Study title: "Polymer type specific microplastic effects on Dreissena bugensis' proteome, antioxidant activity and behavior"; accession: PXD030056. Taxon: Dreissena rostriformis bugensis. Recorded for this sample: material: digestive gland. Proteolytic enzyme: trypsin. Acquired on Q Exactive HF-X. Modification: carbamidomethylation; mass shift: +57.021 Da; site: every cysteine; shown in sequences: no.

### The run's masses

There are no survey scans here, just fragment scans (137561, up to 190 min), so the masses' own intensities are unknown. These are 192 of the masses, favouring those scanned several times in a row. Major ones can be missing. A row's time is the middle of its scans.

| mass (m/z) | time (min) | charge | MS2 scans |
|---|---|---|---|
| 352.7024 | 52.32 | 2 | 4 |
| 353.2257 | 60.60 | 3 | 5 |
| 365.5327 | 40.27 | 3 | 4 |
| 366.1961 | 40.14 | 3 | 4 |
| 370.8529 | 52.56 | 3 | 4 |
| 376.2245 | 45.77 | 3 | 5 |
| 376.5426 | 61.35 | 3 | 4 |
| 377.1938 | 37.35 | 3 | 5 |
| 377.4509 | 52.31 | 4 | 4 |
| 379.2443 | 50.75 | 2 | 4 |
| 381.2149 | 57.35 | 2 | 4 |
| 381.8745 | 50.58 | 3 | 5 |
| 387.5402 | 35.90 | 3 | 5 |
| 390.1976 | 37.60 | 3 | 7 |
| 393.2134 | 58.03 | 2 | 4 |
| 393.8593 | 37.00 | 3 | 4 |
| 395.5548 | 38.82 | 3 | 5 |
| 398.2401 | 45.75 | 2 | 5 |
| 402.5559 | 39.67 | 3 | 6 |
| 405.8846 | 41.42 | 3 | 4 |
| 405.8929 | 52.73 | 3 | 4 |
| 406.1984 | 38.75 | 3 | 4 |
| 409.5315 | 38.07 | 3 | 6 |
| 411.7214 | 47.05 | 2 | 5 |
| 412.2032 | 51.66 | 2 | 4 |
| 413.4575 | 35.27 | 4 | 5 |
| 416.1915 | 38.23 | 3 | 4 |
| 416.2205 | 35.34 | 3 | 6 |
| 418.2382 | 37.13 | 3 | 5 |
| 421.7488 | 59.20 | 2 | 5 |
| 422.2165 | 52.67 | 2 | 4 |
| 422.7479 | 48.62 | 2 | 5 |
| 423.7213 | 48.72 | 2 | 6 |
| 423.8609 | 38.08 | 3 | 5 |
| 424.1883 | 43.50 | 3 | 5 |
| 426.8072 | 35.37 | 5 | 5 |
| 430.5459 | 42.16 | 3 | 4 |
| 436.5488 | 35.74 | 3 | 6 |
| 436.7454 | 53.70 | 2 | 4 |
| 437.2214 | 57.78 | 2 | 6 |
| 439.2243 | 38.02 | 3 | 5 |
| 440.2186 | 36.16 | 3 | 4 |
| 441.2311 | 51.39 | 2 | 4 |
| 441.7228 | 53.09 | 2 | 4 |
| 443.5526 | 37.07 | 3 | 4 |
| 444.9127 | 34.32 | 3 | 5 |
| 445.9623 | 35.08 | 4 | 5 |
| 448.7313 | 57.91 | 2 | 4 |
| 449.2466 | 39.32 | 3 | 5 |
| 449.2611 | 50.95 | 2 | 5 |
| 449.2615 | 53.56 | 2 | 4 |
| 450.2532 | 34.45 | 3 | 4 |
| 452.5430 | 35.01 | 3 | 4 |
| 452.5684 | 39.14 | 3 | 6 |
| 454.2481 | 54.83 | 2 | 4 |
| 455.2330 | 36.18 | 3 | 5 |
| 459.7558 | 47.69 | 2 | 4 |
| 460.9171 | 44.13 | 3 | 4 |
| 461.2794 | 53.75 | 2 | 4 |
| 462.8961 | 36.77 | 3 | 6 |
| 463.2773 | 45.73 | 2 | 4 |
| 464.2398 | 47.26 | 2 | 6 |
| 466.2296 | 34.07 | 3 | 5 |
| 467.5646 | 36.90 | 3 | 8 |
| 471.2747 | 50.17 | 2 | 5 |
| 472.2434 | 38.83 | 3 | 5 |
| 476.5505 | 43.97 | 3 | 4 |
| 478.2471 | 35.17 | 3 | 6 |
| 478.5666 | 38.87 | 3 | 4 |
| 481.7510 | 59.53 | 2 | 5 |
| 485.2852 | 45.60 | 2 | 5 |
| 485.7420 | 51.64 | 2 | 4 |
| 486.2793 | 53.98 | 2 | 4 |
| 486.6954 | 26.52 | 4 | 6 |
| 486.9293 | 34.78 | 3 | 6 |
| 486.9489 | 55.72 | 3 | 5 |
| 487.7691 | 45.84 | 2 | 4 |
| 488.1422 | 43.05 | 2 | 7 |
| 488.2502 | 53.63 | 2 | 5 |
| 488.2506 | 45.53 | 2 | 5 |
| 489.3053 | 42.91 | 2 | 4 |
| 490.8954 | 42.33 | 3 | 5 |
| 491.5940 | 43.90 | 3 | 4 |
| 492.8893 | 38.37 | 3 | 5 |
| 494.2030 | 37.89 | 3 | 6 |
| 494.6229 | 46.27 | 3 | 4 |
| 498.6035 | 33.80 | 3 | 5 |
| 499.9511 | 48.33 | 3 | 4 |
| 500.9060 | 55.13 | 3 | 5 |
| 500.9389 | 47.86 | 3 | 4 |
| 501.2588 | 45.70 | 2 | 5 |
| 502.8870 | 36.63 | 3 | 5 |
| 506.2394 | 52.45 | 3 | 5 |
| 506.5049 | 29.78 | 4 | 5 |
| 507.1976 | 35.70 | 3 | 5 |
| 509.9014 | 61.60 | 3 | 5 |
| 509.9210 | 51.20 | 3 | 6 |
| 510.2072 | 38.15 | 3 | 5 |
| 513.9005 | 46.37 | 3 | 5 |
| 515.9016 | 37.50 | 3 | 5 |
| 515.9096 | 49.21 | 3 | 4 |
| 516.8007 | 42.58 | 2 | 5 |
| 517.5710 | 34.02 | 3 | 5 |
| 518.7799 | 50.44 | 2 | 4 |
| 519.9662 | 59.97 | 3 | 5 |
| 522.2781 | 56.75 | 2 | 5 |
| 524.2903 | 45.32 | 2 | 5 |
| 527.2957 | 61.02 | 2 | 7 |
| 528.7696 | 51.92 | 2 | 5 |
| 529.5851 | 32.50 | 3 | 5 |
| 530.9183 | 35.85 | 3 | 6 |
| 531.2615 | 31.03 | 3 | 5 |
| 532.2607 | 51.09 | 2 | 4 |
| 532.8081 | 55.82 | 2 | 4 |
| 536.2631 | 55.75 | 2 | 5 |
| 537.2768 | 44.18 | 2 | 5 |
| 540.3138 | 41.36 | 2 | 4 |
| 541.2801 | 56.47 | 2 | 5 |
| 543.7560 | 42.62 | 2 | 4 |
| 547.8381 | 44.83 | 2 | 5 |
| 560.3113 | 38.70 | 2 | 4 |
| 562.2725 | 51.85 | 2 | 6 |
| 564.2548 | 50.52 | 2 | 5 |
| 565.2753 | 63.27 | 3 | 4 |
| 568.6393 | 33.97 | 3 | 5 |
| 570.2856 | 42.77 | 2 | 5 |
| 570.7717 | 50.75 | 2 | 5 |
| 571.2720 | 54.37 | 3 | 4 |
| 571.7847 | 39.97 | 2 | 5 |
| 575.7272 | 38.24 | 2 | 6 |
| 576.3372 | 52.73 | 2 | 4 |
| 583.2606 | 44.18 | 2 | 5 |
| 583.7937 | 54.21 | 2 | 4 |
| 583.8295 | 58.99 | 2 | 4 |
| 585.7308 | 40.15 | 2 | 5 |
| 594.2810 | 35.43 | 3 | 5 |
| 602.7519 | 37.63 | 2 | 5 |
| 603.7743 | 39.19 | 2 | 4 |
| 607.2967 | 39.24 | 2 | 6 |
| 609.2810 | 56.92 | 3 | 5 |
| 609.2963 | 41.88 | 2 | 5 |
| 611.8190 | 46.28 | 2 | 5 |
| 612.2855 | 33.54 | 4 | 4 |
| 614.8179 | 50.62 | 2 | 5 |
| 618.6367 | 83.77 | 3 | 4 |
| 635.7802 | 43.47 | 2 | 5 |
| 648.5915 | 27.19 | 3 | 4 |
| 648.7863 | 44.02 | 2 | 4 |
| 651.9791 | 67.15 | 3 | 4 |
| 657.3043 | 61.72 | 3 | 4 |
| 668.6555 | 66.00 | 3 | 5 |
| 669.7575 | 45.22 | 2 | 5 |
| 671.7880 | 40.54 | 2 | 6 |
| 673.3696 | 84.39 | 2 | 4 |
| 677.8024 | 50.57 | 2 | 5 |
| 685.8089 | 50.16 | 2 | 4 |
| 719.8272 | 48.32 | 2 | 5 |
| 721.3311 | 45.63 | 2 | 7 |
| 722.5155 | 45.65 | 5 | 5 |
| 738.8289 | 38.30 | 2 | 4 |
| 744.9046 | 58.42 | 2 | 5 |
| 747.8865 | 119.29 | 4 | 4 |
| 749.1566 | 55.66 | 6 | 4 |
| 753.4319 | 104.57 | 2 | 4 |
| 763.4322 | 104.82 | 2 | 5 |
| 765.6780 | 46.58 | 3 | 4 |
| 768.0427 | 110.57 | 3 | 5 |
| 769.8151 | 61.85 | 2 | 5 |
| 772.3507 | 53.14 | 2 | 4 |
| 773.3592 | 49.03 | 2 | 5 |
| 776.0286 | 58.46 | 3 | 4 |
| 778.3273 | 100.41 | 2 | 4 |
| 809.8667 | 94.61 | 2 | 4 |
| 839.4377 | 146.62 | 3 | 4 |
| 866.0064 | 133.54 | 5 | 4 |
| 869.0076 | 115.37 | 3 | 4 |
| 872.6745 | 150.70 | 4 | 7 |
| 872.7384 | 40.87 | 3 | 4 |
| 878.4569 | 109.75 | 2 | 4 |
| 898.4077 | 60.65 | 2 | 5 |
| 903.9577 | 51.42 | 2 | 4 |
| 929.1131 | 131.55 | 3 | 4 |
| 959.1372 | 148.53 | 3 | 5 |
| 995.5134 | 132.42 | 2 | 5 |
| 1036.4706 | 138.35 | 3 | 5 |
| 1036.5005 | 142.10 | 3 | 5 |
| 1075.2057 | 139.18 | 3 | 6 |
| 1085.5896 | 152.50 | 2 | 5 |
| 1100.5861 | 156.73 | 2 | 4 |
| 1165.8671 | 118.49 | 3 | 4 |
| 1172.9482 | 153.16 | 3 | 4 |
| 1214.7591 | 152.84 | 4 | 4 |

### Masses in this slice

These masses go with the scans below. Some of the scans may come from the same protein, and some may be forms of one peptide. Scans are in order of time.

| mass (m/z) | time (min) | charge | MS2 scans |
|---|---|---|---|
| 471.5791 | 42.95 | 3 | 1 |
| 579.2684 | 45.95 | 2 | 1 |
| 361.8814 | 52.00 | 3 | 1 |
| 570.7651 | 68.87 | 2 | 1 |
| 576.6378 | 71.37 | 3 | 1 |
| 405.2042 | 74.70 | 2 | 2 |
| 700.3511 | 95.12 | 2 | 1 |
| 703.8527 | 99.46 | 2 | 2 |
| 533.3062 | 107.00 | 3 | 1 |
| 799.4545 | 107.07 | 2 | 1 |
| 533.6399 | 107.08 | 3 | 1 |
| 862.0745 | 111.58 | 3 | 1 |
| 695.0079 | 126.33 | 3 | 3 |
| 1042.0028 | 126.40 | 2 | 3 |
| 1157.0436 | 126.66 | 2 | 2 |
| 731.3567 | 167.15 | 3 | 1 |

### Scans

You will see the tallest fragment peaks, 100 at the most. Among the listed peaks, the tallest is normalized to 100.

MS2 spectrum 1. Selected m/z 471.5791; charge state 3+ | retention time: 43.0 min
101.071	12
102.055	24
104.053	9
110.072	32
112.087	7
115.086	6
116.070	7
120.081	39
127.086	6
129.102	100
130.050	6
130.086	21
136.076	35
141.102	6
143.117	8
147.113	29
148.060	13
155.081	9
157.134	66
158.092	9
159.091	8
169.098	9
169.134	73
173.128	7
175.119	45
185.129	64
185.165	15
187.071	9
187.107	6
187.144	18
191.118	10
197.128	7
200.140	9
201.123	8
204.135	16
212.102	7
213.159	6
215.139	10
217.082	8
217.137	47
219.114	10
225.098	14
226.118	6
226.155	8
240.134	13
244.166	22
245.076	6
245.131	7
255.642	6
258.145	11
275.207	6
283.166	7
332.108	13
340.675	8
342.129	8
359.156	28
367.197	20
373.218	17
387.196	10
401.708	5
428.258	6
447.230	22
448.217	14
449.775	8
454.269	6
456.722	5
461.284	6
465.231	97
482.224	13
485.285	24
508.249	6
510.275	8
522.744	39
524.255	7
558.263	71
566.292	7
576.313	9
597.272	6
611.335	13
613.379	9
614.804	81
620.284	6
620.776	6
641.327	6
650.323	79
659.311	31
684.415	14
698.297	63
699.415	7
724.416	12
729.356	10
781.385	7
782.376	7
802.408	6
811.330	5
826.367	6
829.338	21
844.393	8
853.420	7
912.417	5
Assignment: IALADGGRPDNTGR (confidence 99%)
Fragment ions: 112.087 imm. R-17, 157.134 a2, 158.092 y1-17, 175.119 y1, 185.129 b2, 447.230 y4, 456.722 y9-17^2, 465.231 y9^2, 522.744 y10^2, 558.263 y11^2, 614.804 y12^2, 650.323 y13^2, 659.311 y6

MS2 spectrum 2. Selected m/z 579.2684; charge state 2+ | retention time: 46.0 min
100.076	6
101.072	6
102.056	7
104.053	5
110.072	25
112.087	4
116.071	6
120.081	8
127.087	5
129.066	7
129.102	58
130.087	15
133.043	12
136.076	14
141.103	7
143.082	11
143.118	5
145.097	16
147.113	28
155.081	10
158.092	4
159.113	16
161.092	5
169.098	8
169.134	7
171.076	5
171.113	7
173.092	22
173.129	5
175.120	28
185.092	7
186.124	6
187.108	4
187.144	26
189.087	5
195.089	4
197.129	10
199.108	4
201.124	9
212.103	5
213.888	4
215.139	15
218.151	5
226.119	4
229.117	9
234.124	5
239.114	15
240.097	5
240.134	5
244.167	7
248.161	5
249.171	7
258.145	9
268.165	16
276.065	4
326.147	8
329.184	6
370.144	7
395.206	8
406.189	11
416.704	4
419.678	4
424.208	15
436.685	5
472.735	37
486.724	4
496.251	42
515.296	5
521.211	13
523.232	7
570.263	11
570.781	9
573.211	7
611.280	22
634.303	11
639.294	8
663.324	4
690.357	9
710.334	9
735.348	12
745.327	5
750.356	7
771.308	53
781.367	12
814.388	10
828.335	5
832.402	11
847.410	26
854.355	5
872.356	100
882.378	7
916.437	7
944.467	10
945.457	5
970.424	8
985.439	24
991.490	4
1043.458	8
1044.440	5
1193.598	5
Assignment: IDM[+15.9949]AAYEEAK with an M+1 precursor (confidence 80%)
Fragment ions: 102.056 imm. E, 104.053 imm. M, 129.102 y1-18, 130.087 y1-17, 136.076 imm. Y, 147.113 y1, 201.124 a2, 218.151 y2, 229.117 b2, 329.184 y3-18, 639.294 y5, 710.334 y6, 781.367 y7

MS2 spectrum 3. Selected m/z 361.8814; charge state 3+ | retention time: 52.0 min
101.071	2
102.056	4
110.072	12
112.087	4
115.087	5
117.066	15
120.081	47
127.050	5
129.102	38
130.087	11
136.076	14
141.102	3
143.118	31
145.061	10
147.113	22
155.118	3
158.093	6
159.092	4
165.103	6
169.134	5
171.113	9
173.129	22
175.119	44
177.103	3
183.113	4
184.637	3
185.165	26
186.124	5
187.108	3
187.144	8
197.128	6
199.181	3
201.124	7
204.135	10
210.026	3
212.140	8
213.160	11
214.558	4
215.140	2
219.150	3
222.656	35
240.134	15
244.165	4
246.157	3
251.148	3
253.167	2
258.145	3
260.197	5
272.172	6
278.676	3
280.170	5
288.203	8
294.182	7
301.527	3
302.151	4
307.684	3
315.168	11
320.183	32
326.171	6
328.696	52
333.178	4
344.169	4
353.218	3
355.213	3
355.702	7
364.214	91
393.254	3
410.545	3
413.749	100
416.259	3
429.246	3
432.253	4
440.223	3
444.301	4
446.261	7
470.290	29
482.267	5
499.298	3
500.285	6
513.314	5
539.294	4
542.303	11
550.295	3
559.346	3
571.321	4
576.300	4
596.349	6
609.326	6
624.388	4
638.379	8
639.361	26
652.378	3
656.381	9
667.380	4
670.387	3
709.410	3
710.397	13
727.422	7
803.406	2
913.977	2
Assignment: GSLVAPDRLR (confidence 99%)
Fragment ions: 112.087 imm. R-17, 117.066 a2, 127.050 b2-18, 143.118 int. VA-28, 145.061 b2, 158.093 y1-17, 171.113 int. VA, 173.129 int. SL-28, 175.119 y1, 183.113 int. SL-18, 185.165 int. LV-28, 201.124 int. SL, 213.160 int. LV, 222.656 y3^2, 240.134 b3-18, 258.145 b3, 280.170 y4^2, 288.203 y2, 320.183 y5-17^2, 328.696 y5^2, 355.213 y6-18^2, 355.702 y6-17^2, 364.214 y6^2, 413.749 y7^2, 440.223 int. APDR, 444.301 y3, 446.261 b9-18^2, 470.290 y8^2, 542.303 y4-17, 638.379 y5-18, 639.361 y5-17, 656.381 y5, 709.410 y6-18, 710.397 y6-17, 727.422 y6

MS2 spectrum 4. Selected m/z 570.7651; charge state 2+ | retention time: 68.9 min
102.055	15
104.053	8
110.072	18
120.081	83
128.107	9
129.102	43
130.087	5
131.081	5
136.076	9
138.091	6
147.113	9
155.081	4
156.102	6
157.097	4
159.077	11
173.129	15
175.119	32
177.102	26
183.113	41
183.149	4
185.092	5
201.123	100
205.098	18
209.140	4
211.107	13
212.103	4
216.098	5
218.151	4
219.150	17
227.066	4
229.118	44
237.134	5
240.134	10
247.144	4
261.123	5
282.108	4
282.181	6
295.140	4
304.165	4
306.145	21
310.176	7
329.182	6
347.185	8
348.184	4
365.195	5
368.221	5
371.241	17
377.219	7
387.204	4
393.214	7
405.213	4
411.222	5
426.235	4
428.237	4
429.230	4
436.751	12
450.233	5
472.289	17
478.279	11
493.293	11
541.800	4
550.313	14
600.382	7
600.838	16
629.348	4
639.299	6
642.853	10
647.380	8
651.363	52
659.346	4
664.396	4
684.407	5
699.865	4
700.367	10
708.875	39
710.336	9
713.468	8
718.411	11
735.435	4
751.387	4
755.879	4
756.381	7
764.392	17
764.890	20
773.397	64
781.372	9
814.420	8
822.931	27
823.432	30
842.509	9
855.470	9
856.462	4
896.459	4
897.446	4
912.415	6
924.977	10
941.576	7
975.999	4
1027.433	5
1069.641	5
Assignment: IDMAAYEEAK (confidence 99%)
Fragment ions: 102.055 imm. E, 104.053 imm. M, 129.102 y1-18, 130.087 y1-17, 136.076 imm. Y, 147.113 y1, 201.123 a2, 211.107 b2-18, 218.151 y2, 229.118 b2, 329.182 y3-18, 639.299 y5, 710.336 y6, 781.372 y7, 912.415 y8, 1027.433 y9

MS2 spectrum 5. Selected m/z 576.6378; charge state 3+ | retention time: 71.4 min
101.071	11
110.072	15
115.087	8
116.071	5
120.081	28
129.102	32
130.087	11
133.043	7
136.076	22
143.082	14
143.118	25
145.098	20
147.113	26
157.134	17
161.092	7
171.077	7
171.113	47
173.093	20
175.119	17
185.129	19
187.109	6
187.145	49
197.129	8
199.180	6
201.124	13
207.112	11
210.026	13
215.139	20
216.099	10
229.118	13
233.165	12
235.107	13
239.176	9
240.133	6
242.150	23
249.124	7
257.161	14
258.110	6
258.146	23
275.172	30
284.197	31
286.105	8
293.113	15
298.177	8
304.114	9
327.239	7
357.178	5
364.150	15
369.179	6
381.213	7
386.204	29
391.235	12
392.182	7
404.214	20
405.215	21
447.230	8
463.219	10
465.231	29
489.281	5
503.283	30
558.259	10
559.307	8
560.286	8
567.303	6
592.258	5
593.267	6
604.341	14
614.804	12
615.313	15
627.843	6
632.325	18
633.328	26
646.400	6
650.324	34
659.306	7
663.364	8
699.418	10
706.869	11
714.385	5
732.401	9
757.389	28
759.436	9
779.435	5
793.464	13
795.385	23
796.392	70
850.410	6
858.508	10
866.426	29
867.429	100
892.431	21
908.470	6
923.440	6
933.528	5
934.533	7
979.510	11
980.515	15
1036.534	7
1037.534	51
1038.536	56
Compared with scan 1, this peptide measures about 315.18 Da heavier. Recurring here: scan 1's y1, y4, y6, y9^2, y11^2, y12^2 and y13^2.
Assignment: TLTIALADGGRPDNTGR (confidence 90%)
Fragment ions: 175.119 y1, 187.145 a2, 197.129 b2-18, 215.139 b2, 298.177 b3-18, 447.230 y4, 465.231 y9^2, 558.259 y11^2, 614.804 y12^2, 650.324 y13^2, 659.306 y6, 706.869 y14^2, 757.389 y15^2
Likely also present: TAAEDALVAYK, charge 2, m/z 576.30; its peaks: 147.113 y1, 173.093 b2, 381.213 y3, 779.435 y7, 908.470 y8, 979.510 y9

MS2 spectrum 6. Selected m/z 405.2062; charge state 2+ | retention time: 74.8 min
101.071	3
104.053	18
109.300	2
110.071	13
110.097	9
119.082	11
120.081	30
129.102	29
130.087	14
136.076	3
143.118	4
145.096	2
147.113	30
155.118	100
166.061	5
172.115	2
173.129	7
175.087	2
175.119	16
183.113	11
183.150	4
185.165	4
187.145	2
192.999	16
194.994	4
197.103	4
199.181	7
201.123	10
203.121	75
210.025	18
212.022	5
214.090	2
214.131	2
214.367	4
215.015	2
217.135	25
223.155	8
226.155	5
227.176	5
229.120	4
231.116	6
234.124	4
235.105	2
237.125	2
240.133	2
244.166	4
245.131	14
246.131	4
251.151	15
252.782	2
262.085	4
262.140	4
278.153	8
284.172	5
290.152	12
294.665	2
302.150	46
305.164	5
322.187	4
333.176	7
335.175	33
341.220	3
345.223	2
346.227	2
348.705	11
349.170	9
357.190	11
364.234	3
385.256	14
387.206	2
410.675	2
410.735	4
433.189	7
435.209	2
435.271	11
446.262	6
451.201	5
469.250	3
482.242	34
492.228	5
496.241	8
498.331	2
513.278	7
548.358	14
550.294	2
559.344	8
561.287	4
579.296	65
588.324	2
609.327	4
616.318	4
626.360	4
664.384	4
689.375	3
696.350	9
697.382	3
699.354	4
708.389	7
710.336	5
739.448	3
Assignment: VMPFGMK (confidence 99%)
Fragment ions: 104.053 imm. M, 120.081 imm. F, 129.102 y1-18, 130.087 y1-17, 147.113 y1, 203.121 a2, 231.116 b2, 278.153 y2, 290.152 y5^2, 302.150 int. PFG, 335.175 y3, 433.189 int. MPFG, 482.242 y4, 579.296 y5, 710.336 y6

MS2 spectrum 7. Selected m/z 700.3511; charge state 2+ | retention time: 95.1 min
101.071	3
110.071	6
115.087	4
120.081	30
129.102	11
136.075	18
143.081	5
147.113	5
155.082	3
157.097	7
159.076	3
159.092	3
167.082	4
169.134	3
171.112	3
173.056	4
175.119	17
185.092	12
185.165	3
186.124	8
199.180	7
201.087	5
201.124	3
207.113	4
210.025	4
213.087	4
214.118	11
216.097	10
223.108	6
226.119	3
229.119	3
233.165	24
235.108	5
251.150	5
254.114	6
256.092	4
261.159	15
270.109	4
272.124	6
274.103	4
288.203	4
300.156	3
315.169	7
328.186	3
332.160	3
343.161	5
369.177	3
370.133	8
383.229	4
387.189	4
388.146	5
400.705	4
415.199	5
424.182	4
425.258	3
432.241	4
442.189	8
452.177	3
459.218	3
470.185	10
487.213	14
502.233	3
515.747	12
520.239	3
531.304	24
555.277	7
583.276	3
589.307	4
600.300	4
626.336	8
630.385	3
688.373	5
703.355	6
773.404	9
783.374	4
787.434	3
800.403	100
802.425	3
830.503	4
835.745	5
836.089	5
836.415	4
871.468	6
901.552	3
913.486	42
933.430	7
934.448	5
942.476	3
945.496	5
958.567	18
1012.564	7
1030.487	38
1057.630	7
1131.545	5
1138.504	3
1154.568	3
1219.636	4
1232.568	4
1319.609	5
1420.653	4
Assignment: GDTNVLPGDVAWR (confidence 99%)
Fragment ions: 159.092 imm. W, 173.056 b2, 175.119 y1, 256.092 b3-18, 270.109 int. PGD, 272.124 int. GDV, 274.103 b3, 315.169 int. TNV, 343.161 int. GDVA, 369.177 int. PGDV, 370.133 b4-18, 388.146 b4, 400.705 y7^2, 432.241 y3, 459.218 a5, 470.185 b5-17, 487.213 b5, 531.304 y4, 583.276 b6-17, 600.300 b6, 703.355 y6, 783.374 y7-17, 800.403 y7, 913.486 y8, 1012.564 y9

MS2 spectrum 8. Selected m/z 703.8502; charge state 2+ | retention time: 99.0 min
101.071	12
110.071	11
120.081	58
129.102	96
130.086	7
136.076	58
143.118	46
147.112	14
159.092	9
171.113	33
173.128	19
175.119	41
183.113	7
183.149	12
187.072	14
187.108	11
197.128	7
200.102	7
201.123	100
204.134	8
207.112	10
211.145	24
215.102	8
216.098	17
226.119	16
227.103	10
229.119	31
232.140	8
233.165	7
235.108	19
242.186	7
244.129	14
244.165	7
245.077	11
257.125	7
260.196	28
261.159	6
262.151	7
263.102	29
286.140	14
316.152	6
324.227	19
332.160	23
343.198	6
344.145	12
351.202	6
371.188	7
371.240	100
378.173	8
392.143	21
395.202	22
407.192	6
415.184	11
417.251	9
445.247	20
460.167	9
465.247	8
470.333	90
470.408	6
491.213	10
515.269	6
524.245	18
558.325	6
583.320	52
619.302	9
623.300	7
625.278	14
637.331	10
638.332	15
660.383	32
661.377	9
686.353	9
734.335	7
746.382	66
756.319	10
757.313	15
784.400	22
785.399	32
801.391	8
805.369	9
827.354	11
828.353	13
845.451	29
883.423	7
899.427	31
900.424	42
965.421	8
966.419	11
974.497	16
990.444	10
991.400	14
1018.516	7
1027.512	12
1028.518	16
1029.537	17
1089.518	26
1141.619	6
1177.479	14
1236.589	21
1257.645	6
Assignment: AVFDEVYPDPVR (confidence 99%)
Fragment ions: 120.081 imm. F, 136.076 imm. Y, 143.118 a2, 171.113 b2, 175.119 y1, 344.145 int. DEV, 371.240 y3, 392.143 int. FDE, 491.213 int. VFDE, 583.320 y5, 746.382 y6, 845.451 y7, 974.497 y8, 1089.518 y9, 1236.589 y10

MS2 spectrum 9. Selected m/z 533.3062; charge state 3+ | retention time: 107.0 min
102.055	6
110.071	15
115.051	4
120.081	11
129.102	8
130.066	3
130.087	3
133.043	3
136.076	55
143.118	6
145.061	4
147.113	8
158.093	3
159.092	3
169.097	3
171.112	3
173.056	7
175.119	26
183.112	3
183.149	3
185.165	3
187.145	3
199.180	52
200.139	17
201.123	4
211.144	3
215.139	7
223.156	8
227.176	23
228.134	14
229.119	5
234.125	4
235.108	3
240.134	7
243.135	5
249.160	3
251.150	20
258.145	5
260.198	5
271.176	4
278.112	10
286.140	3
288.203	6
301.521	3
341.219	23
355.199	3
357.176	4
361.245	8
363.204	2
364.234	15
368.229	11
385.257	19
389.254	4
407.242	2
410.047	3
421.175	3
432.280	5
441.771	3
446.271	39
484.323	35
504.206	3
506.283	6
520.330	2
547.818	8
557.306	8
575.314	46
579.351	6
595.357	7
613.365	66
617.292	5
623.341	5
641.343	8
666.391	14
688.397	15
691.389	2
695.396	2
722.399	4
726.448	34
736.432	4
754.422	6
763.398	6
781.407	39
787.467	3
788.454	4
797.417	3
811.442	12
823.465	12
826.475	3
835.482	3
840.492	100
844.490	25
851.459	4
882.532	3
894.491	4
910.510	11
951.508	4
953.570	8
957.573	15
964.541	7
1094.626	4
Assignment: GGYILHIGVIEGTLR (confidence 99%)
Fragment ions: 102.055 imm. E, 110.071 imm. H, 115.051 b2, 136.076 imm. Y, 158.093 y1-17, 175.119 y1, 271.176 y2-17, 278.112 b3, 288.203 y2, 364.234 int. ILH, 389.254 y3, 407.242 int. HIGV, 446.271 y4, 547.818 y10^2, 557.306 y5-18, 575.314 y5, 595.357 y11-18^2, 641.343 b6, 688.397 y6, 754.422 b7, 787.467 y7, 811.442 b8, 826.475 y8-18, 844.490 y8, 910.510 b9, 957.573 y9, 1094.626 y10
Likely also present: LLNIEVPLR, charge 2, m/z 533.84; its peaks: 227.176 b2, 341.219 b3, 385.257 y3, 484.323 y4, 613.365 y5, 726.448 y6, 840.492 y7, 953.570 y8

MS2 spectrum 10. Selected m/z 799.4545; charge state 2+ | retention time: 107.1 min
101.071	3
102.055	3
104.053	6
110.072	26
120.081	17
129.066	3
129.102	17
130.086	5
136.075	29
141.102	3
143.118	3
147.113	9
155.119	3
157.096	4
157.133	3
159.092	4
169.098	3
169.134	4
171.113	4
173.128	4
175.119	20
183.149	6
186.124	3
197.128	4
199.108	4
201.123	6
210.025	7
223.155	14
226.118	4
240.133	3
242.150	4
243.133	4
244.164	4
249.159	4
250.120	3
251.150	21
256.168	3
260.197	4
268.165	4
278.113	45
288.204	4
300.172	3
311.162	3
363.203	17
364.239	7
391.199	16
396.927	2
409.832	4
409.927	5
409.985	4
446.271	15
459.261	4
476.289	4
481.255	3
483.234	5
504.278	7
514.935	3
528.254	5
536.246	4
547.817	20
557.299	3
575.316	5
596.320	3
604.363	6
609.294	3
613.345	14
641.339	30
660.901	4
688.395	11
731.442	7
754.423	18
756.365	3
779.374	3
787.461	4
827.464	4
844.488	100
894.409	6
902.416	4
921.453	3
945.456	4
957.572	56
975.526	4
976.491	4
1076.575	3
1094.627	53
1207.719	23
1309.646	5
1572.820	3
Same neutral mass as scan 9, in a different charge state and at about the same time. Recurring here: that scan's y4, y5, y6, y7, y8, y9, y10 and y10^2.
Assignment: GGYILHIGVIEGTLR (confidence 99%)
Fragment ions: 102.055 imm. E, 110.072 imm. H, 129.102 int. GV-28, 136.075 imm. Y, 143.118 int. IG-28, 157.096 int. GV, 171.113 int. IG, 175.119 y1, 223.155 int. LH-28, 243.133 int. IE, 250.120 a3, 251.150 int. LH, 278.113 b3, 288.204 y2, 363.203 a4, 391.199 b4, 446.271 y4, 476.289 a5, 504.278 b5, 547.817 y10^2, 557.299 y5-18, 575.316 y5, 596.320 b12-18^2, 604.363 y11^2, 613.345 a6, 641.339 b6, 660.901 y12^2, 688.395 y6, 754.423 b7, 787.461 y7, 827.464 y8-17, 844.488 y8, 957.572 y9, 1094.627 y10, 1207.719 y11

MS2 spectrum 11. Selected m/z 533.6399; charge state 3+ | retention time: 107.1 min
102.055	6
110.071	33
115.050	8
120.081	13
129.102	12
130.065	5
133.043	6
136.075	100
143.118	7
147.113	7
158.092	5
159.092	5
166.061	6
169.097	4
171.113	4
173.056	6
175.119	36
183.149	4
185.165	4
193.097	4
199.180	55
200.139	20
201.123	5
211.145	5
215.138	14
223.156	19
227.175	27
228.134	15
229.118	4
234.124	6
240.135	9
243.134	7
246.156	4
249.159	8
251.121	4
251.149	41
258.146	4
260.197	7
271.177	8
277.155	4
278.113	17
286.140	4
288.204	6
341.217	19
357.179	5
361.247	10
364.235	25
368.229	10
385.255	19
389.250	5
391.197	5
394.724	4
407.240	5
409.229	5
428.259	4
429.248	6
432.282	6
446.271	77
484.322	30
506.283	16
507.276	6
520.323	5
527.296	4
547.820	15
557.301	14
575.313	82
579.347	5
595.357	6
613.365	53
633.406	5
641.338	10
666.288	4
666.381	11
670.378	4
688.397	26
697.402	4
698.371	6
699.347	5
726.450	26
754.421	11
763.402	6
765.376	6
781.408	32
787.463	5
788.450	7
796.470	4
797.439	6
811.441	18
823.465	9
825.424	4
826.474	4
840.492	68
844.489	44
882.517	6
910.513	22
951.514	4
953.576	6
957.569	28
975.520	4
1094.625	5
Assignment: GGYILHIGVIEGTLR with an M+1 precursor (confidence 99%)
Fragment ions: 102.055 imm. E, 110.071 imm. H, 115.050 b2, 136.075 imm. Y, 143.118 int. IG-28, 158.092 y1-17, 171.113 int. IG, 175.119 y1, 199.180 int. IL-28, 215.138 int. TL, 223.156 int. LH-28, 227.175 int. IL, 243.134 int. IE, 249.159 int. YI-28, 251.149 int. LH, 271.177 y2-17, 277.155 int. YI, 278.113 b3, 288.204 y2, 364.235 int. ILH, 389.250 y3, 391.197 b4, 407.240 int. HIGV, 428.259 y4-18, 429.248 y4-17, 446.271 y4, 527.296 prec-18^3, 547.820 y10^2, 557.301 y5-18, 575.313 y5, 595.357 y11-18^2, 641.338 b6, 670.378 y6-18, 688.397 y6, 754.421 b7, 787.463 y7, 811.441 b8, 826.474 y8-18, 844.489 y8, 882.517 a9, 910.513 b9, 957.569 y9, 1094.625 y10

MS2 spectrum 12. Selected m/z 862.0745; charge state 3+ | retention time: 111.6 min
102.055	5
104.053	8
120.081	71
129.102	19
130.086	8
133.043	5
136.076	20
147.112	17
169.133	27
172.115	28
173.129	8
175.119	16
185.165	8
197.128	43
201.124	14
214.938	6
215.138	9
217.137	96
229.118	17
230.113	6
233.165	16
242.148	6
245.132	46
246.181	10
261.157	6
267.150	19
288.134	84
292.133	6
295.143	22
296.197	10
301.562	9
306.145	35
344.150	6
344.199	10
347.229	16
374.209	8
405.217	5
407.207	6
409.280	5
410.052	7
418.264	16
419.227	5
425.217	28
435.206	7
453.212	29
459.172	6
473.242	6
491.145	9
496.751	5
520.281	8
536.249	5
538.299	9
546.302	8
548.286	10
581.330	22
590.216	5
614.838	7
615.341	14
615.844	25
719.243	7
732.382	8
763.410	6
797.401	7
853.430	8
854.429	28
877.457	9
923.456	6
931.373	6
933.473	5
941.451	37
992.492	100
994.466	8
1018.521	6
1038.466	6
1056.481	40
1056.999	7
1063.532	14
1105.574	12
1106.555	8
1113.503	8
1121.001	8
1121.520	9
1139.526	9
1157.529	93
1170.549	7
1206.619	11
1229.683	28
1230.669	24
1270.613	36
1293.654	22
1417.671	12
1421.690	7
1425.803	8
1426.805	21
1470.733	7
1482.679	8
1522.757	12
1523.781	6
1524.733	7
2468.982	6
Assignment: MIVEMDDEVTQSTIPYWQKDR (confidence 99%)
Fragment ions: 102.055 imm. E, 104.053 imm. M, 136.076 imm. Y, 175.119 y1, 217.137 a2, 245.132 b2, 344.199 b3, 374.209 int. IPY, 459.172 int. DDEV, 473.242 b4, 491.145 int. EMDD, 496.751 y7^2, 546.302 y4, 732.382 y5, 992.492 y7, 1056.481 y17^2, 1105.574 y8, 1121.001 y18^2, 1139.526 b19-17^2, 1170.549 y19^2, 1206.619 y9, 1293.654 y10, 1421.690 y11, 1522.757 y12

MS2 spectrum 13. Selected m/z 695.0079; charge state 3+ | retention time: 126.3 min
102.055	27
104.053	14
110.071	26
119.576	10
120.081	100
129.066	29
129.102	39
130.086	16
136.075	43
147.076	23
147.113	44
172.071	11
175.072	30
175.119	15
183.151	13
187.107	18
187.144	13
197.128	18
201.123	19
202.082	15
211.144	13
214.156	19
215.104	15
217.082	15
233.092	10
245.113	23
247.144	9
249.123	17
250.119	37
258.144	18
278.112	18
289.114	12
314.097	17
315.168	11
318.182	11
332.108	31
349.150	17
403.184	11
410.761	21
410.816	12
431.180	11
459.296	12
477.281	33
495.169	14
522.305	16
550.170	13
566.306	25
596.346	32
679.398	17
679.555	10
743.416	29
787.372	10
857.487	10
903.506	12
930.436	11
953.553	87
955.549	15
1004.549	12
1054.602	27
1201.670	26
Assignment: SSNYDTDVFTPLFHAIQK (confidence 99%)
Fragment ions: 110.071 imm. H, 120.081 imm. F, 129.102 y1-18, 130.086 y1-17, 136.075 imm. Y, 147.076 a2, 147.113 y1, 175.072 b2, 183.151 int. PL-28, 187.107 int. DV-28, 202.082 int. SN, 211.144 int. PL, 215.104 int. DV, 217.082 int. DT, 247.144 int. VF, 249.123 int. FT, 250.119 int. NY-28, 258.144 y2-17, 278.112 int. NY, 289.114 b3, 314.097 int. DTD-18, 332.108 int. DTD, 431.180 int. DTDV, 459.296 y4, 477.281 y8^2, 495.169 int. YDTD, 566.306 int. PLFHA, 596.346 y5, 743.416 y6, 953.553 y8, 1054.602 y9, 1201.670 y10

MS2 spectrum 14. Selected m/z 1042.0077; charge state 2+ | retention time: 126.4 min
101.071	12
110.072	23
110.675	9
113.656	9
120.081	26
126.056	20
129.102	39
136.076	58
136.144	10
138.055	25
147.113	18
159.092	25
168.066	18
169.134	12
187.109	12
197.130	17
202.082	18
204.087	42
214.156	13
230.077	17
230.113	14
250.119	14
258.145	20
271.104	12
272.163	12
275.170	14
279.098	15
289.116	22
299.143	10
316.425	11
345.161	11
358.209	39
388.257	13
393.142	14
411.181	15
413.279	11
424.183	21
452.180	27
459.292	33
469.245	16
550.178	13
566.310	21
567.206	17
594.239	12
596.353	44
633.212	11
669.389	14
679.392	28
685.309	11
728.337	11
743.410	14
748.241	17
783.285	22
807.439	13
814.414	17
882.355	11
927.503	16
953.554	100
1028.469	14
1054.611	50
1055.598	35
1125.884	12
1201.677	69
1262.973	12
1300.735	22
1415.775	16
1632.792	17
Same neutral mass as scan 13, at another charge and at about the same time. Shared peaks include that scan's b3, y1, y4, y5, y6, y8, y9 and y10.
Assignment: SSNYDTDVFTPLFHAIQK (confidence 99%)
Fragment ions: 101.071 imm. Q, 110.072 imm. H, 120.081 imm. F, 129.102 y1-18, 136.076 imm. Y, 147.113 y1, 202.082 int. SN, 258.145 y2-17, 271.104 b3-18, 275.170 y2, 279.098 int. YD, 289.116 b3, 388.257 y3, 393.142 int. NYD, 424.183 a4, 452.180 b4, 459.292 y4, 550.178 b5-17, 566.310 int. PLFHA, 567.206 b5, 596.353 y5, 679.392 int. PLFHAI, 743.410 y6, 783.285 b7, 882.355 b8, 953.554 y8, 1054.611 y9, 1201.677 y10, 1300.735 y11, 1415.775 y12

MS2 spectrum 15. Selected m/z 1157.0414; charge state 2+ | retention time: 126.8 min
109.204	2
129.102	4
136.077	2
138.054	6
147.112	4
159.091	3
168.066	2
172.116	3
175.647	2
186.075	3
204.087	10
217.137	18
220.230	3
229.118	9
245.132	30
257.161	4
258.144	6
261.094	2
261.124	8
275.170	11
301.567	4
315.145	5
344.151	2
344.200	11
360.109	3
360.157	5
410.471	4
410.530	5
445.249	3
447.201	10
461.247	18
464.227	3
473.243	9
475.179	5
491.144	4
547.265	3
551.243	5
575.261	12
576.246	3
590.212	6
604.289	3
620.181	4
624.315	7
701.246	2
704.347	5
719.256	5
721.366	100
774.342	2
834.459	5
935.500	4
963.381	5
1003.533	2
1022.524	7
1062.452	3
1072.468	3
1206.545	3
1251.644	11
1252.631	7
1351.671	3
Relative to scan 12, this peptide measures about 271.13 Da lighter. Recurring here: scan 12's b2, b3 and b4. Moved by the same mass: that scan's y4 to 275.170 (y2 here), y5 to 461.247 (y3 here), y7 to 721.366 (y5 here), y8 to 834.459 (y6 here), y9 to 935.500 (y7 here).
Assignment: MIVEMDDEVTQSTIPYWQK (confidence 99%)
Fragment ions: 129.102 y1-18, 136.077 imm. Y, 147.112 y1, 159.091 imm. W, 217.137 a2, 229.118 int. VE, 245.132 b2, 257.161 y2-18, 258.144 y2-17, 261.124 int. PY, 275.170 y2, 315.145 int. WQ, 344.200 b3, 360.157 int. VEM, 445.249 a4, 447.201 int. PYW, 461.247 y3, 473.243 b4, 491.144 int. EMDD, 575.261 int. PYWQ, 604.289 b5, 624.315 y4, 704.347 y5-17, 721.366 y5, 834.459 y6, 935.500 y7, 963.381 b8, 1022.524 y8, 1062.452 b9, 1251.644 y10

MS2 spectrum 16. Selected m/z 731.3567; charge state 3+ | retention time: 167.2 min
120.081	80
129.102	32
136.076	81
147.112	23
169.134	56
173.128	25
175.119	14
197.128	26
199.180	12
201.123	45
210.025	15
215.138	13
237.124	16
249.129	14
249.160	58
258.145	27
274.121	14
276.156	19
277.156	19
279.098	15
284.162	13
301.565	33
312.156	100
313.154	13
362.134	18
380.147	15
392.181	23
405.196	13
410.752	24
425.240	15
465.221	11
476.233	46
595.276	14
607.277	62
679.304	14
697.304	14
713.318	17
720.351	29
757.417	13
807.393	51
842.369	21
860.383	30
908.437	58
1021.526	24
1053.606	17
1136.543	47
Assignment: LYDTYGFPVDLTALM[+15.9949]AEEK (confidence 99%)
Fragment ions: 120.081 imm. F, 129.102 y1-18, 136.076 imm. Y, 147.112 y1, 169.134 int. PV-28, 197.128 int. PV, 215.138 int. LT, 249.160 a2, 258.145 y2-18, 276.156 y2, 277.156 b2, 279.098 int. YD, 312.156 int. PVD, 362.134 int. YDT-18, 380.147 int. YDT, 392.181 b3, 405.196 y3, 425.240 int. PVDL, 476.233 y4, 713.318 b6, 807.393 y7, 842.369 b7-18, 860.383 b7, 908.437 y8, 1021.526 y9, 1136.543 y10

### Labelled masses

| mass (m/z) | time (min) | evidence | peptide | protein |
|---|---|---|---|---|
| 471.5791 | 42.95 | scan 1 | IALADGGRPDNTGR | Alanine--tRNA ligase (A0A9D4DV47) |
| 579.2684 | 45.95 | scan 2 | IDM[+15.9949]AAYEEAK with an M+1 precursor (uncertain) | Alanine--tRNA ligase (A0A9D4DV47), if the peptide is right |
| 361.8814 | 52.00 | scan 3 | GSLVAPDRLR | Alanine--tRNA ligase (A0A9D4DV47) |
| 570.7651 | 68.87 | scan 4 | IDMAAYEEAK | Alanine--tRNA ligase (A0A9D4DV47) |
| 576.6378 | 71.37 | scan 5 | TLTIALADGGRPDNTGR | Alanine--tRNA ligase (A0A9D4DV47) |
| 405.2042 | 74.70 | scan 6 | VMPFGMK | Alanine--tRNA ligase (A0A9D4DV47) |
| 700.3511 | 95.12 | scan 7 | GDTNVLPGDVAWR | Alanine--tRNA ligase (A0A9D4DV47) |
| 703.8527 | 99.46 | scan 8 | AVFDEVYPDPVR | Alanine--tRNA ligase (A0A9D4DV47) |
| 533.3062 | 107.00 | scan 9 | GGYILHIGVIEGTLR | Alanine--tRNA ligase (A0A9D4DV47) |
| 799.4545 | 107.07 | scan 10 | GGYILHIGVIEGTLR | Alanine--tRNA ligase (A0A9D4DV47) |
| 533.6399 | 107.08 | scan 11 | GGYILHIGVIEGTLR with an M+1 precursor | Alanine--tRNA ligase (A0A9D4DV47) |
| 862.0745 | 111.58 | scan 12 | MIVEMDDEVTQSTIPYWQKDR | Alanine--tRNA ligase (A0A9D4DV47) |
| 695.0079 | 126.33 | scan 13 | SSNYDTDVFTPLFHAIQK | Alanine--tRNA ligase (A0A9D4DV47) |
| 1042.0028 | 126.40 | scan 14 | SSNYDTDVFTPLFHAIQK | Alanine--tRNA ligase (A0A9D4DV47) |
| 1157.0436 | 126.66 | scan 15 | MIVEMDDEVTQSTIPYWQK | Alanine--tRNA ligase (A0A9D4DV47) |
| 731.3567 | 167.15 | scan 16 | LYDTYGFPVDLTALM[+15.9949]AEEK | Alanine--tRNA ligase (A0A9D4DV47) |

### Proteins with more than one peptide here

- Scans 1, 3, 4, 5, 6, 7, 8, 9, 10, 11, 12, 13, 14, 15 and 16: 12 peptides of Alanine--tRNA ligase (DPMN_169393, A0A9D4DV47, Dreissena polymorpha). These scans cover residues 6-12, 95-112, 144-160, 241-272, 276-285, 407-421, 463-472, 521-532 and 635-655 of its 805 residues. Scan 2 may belong here too.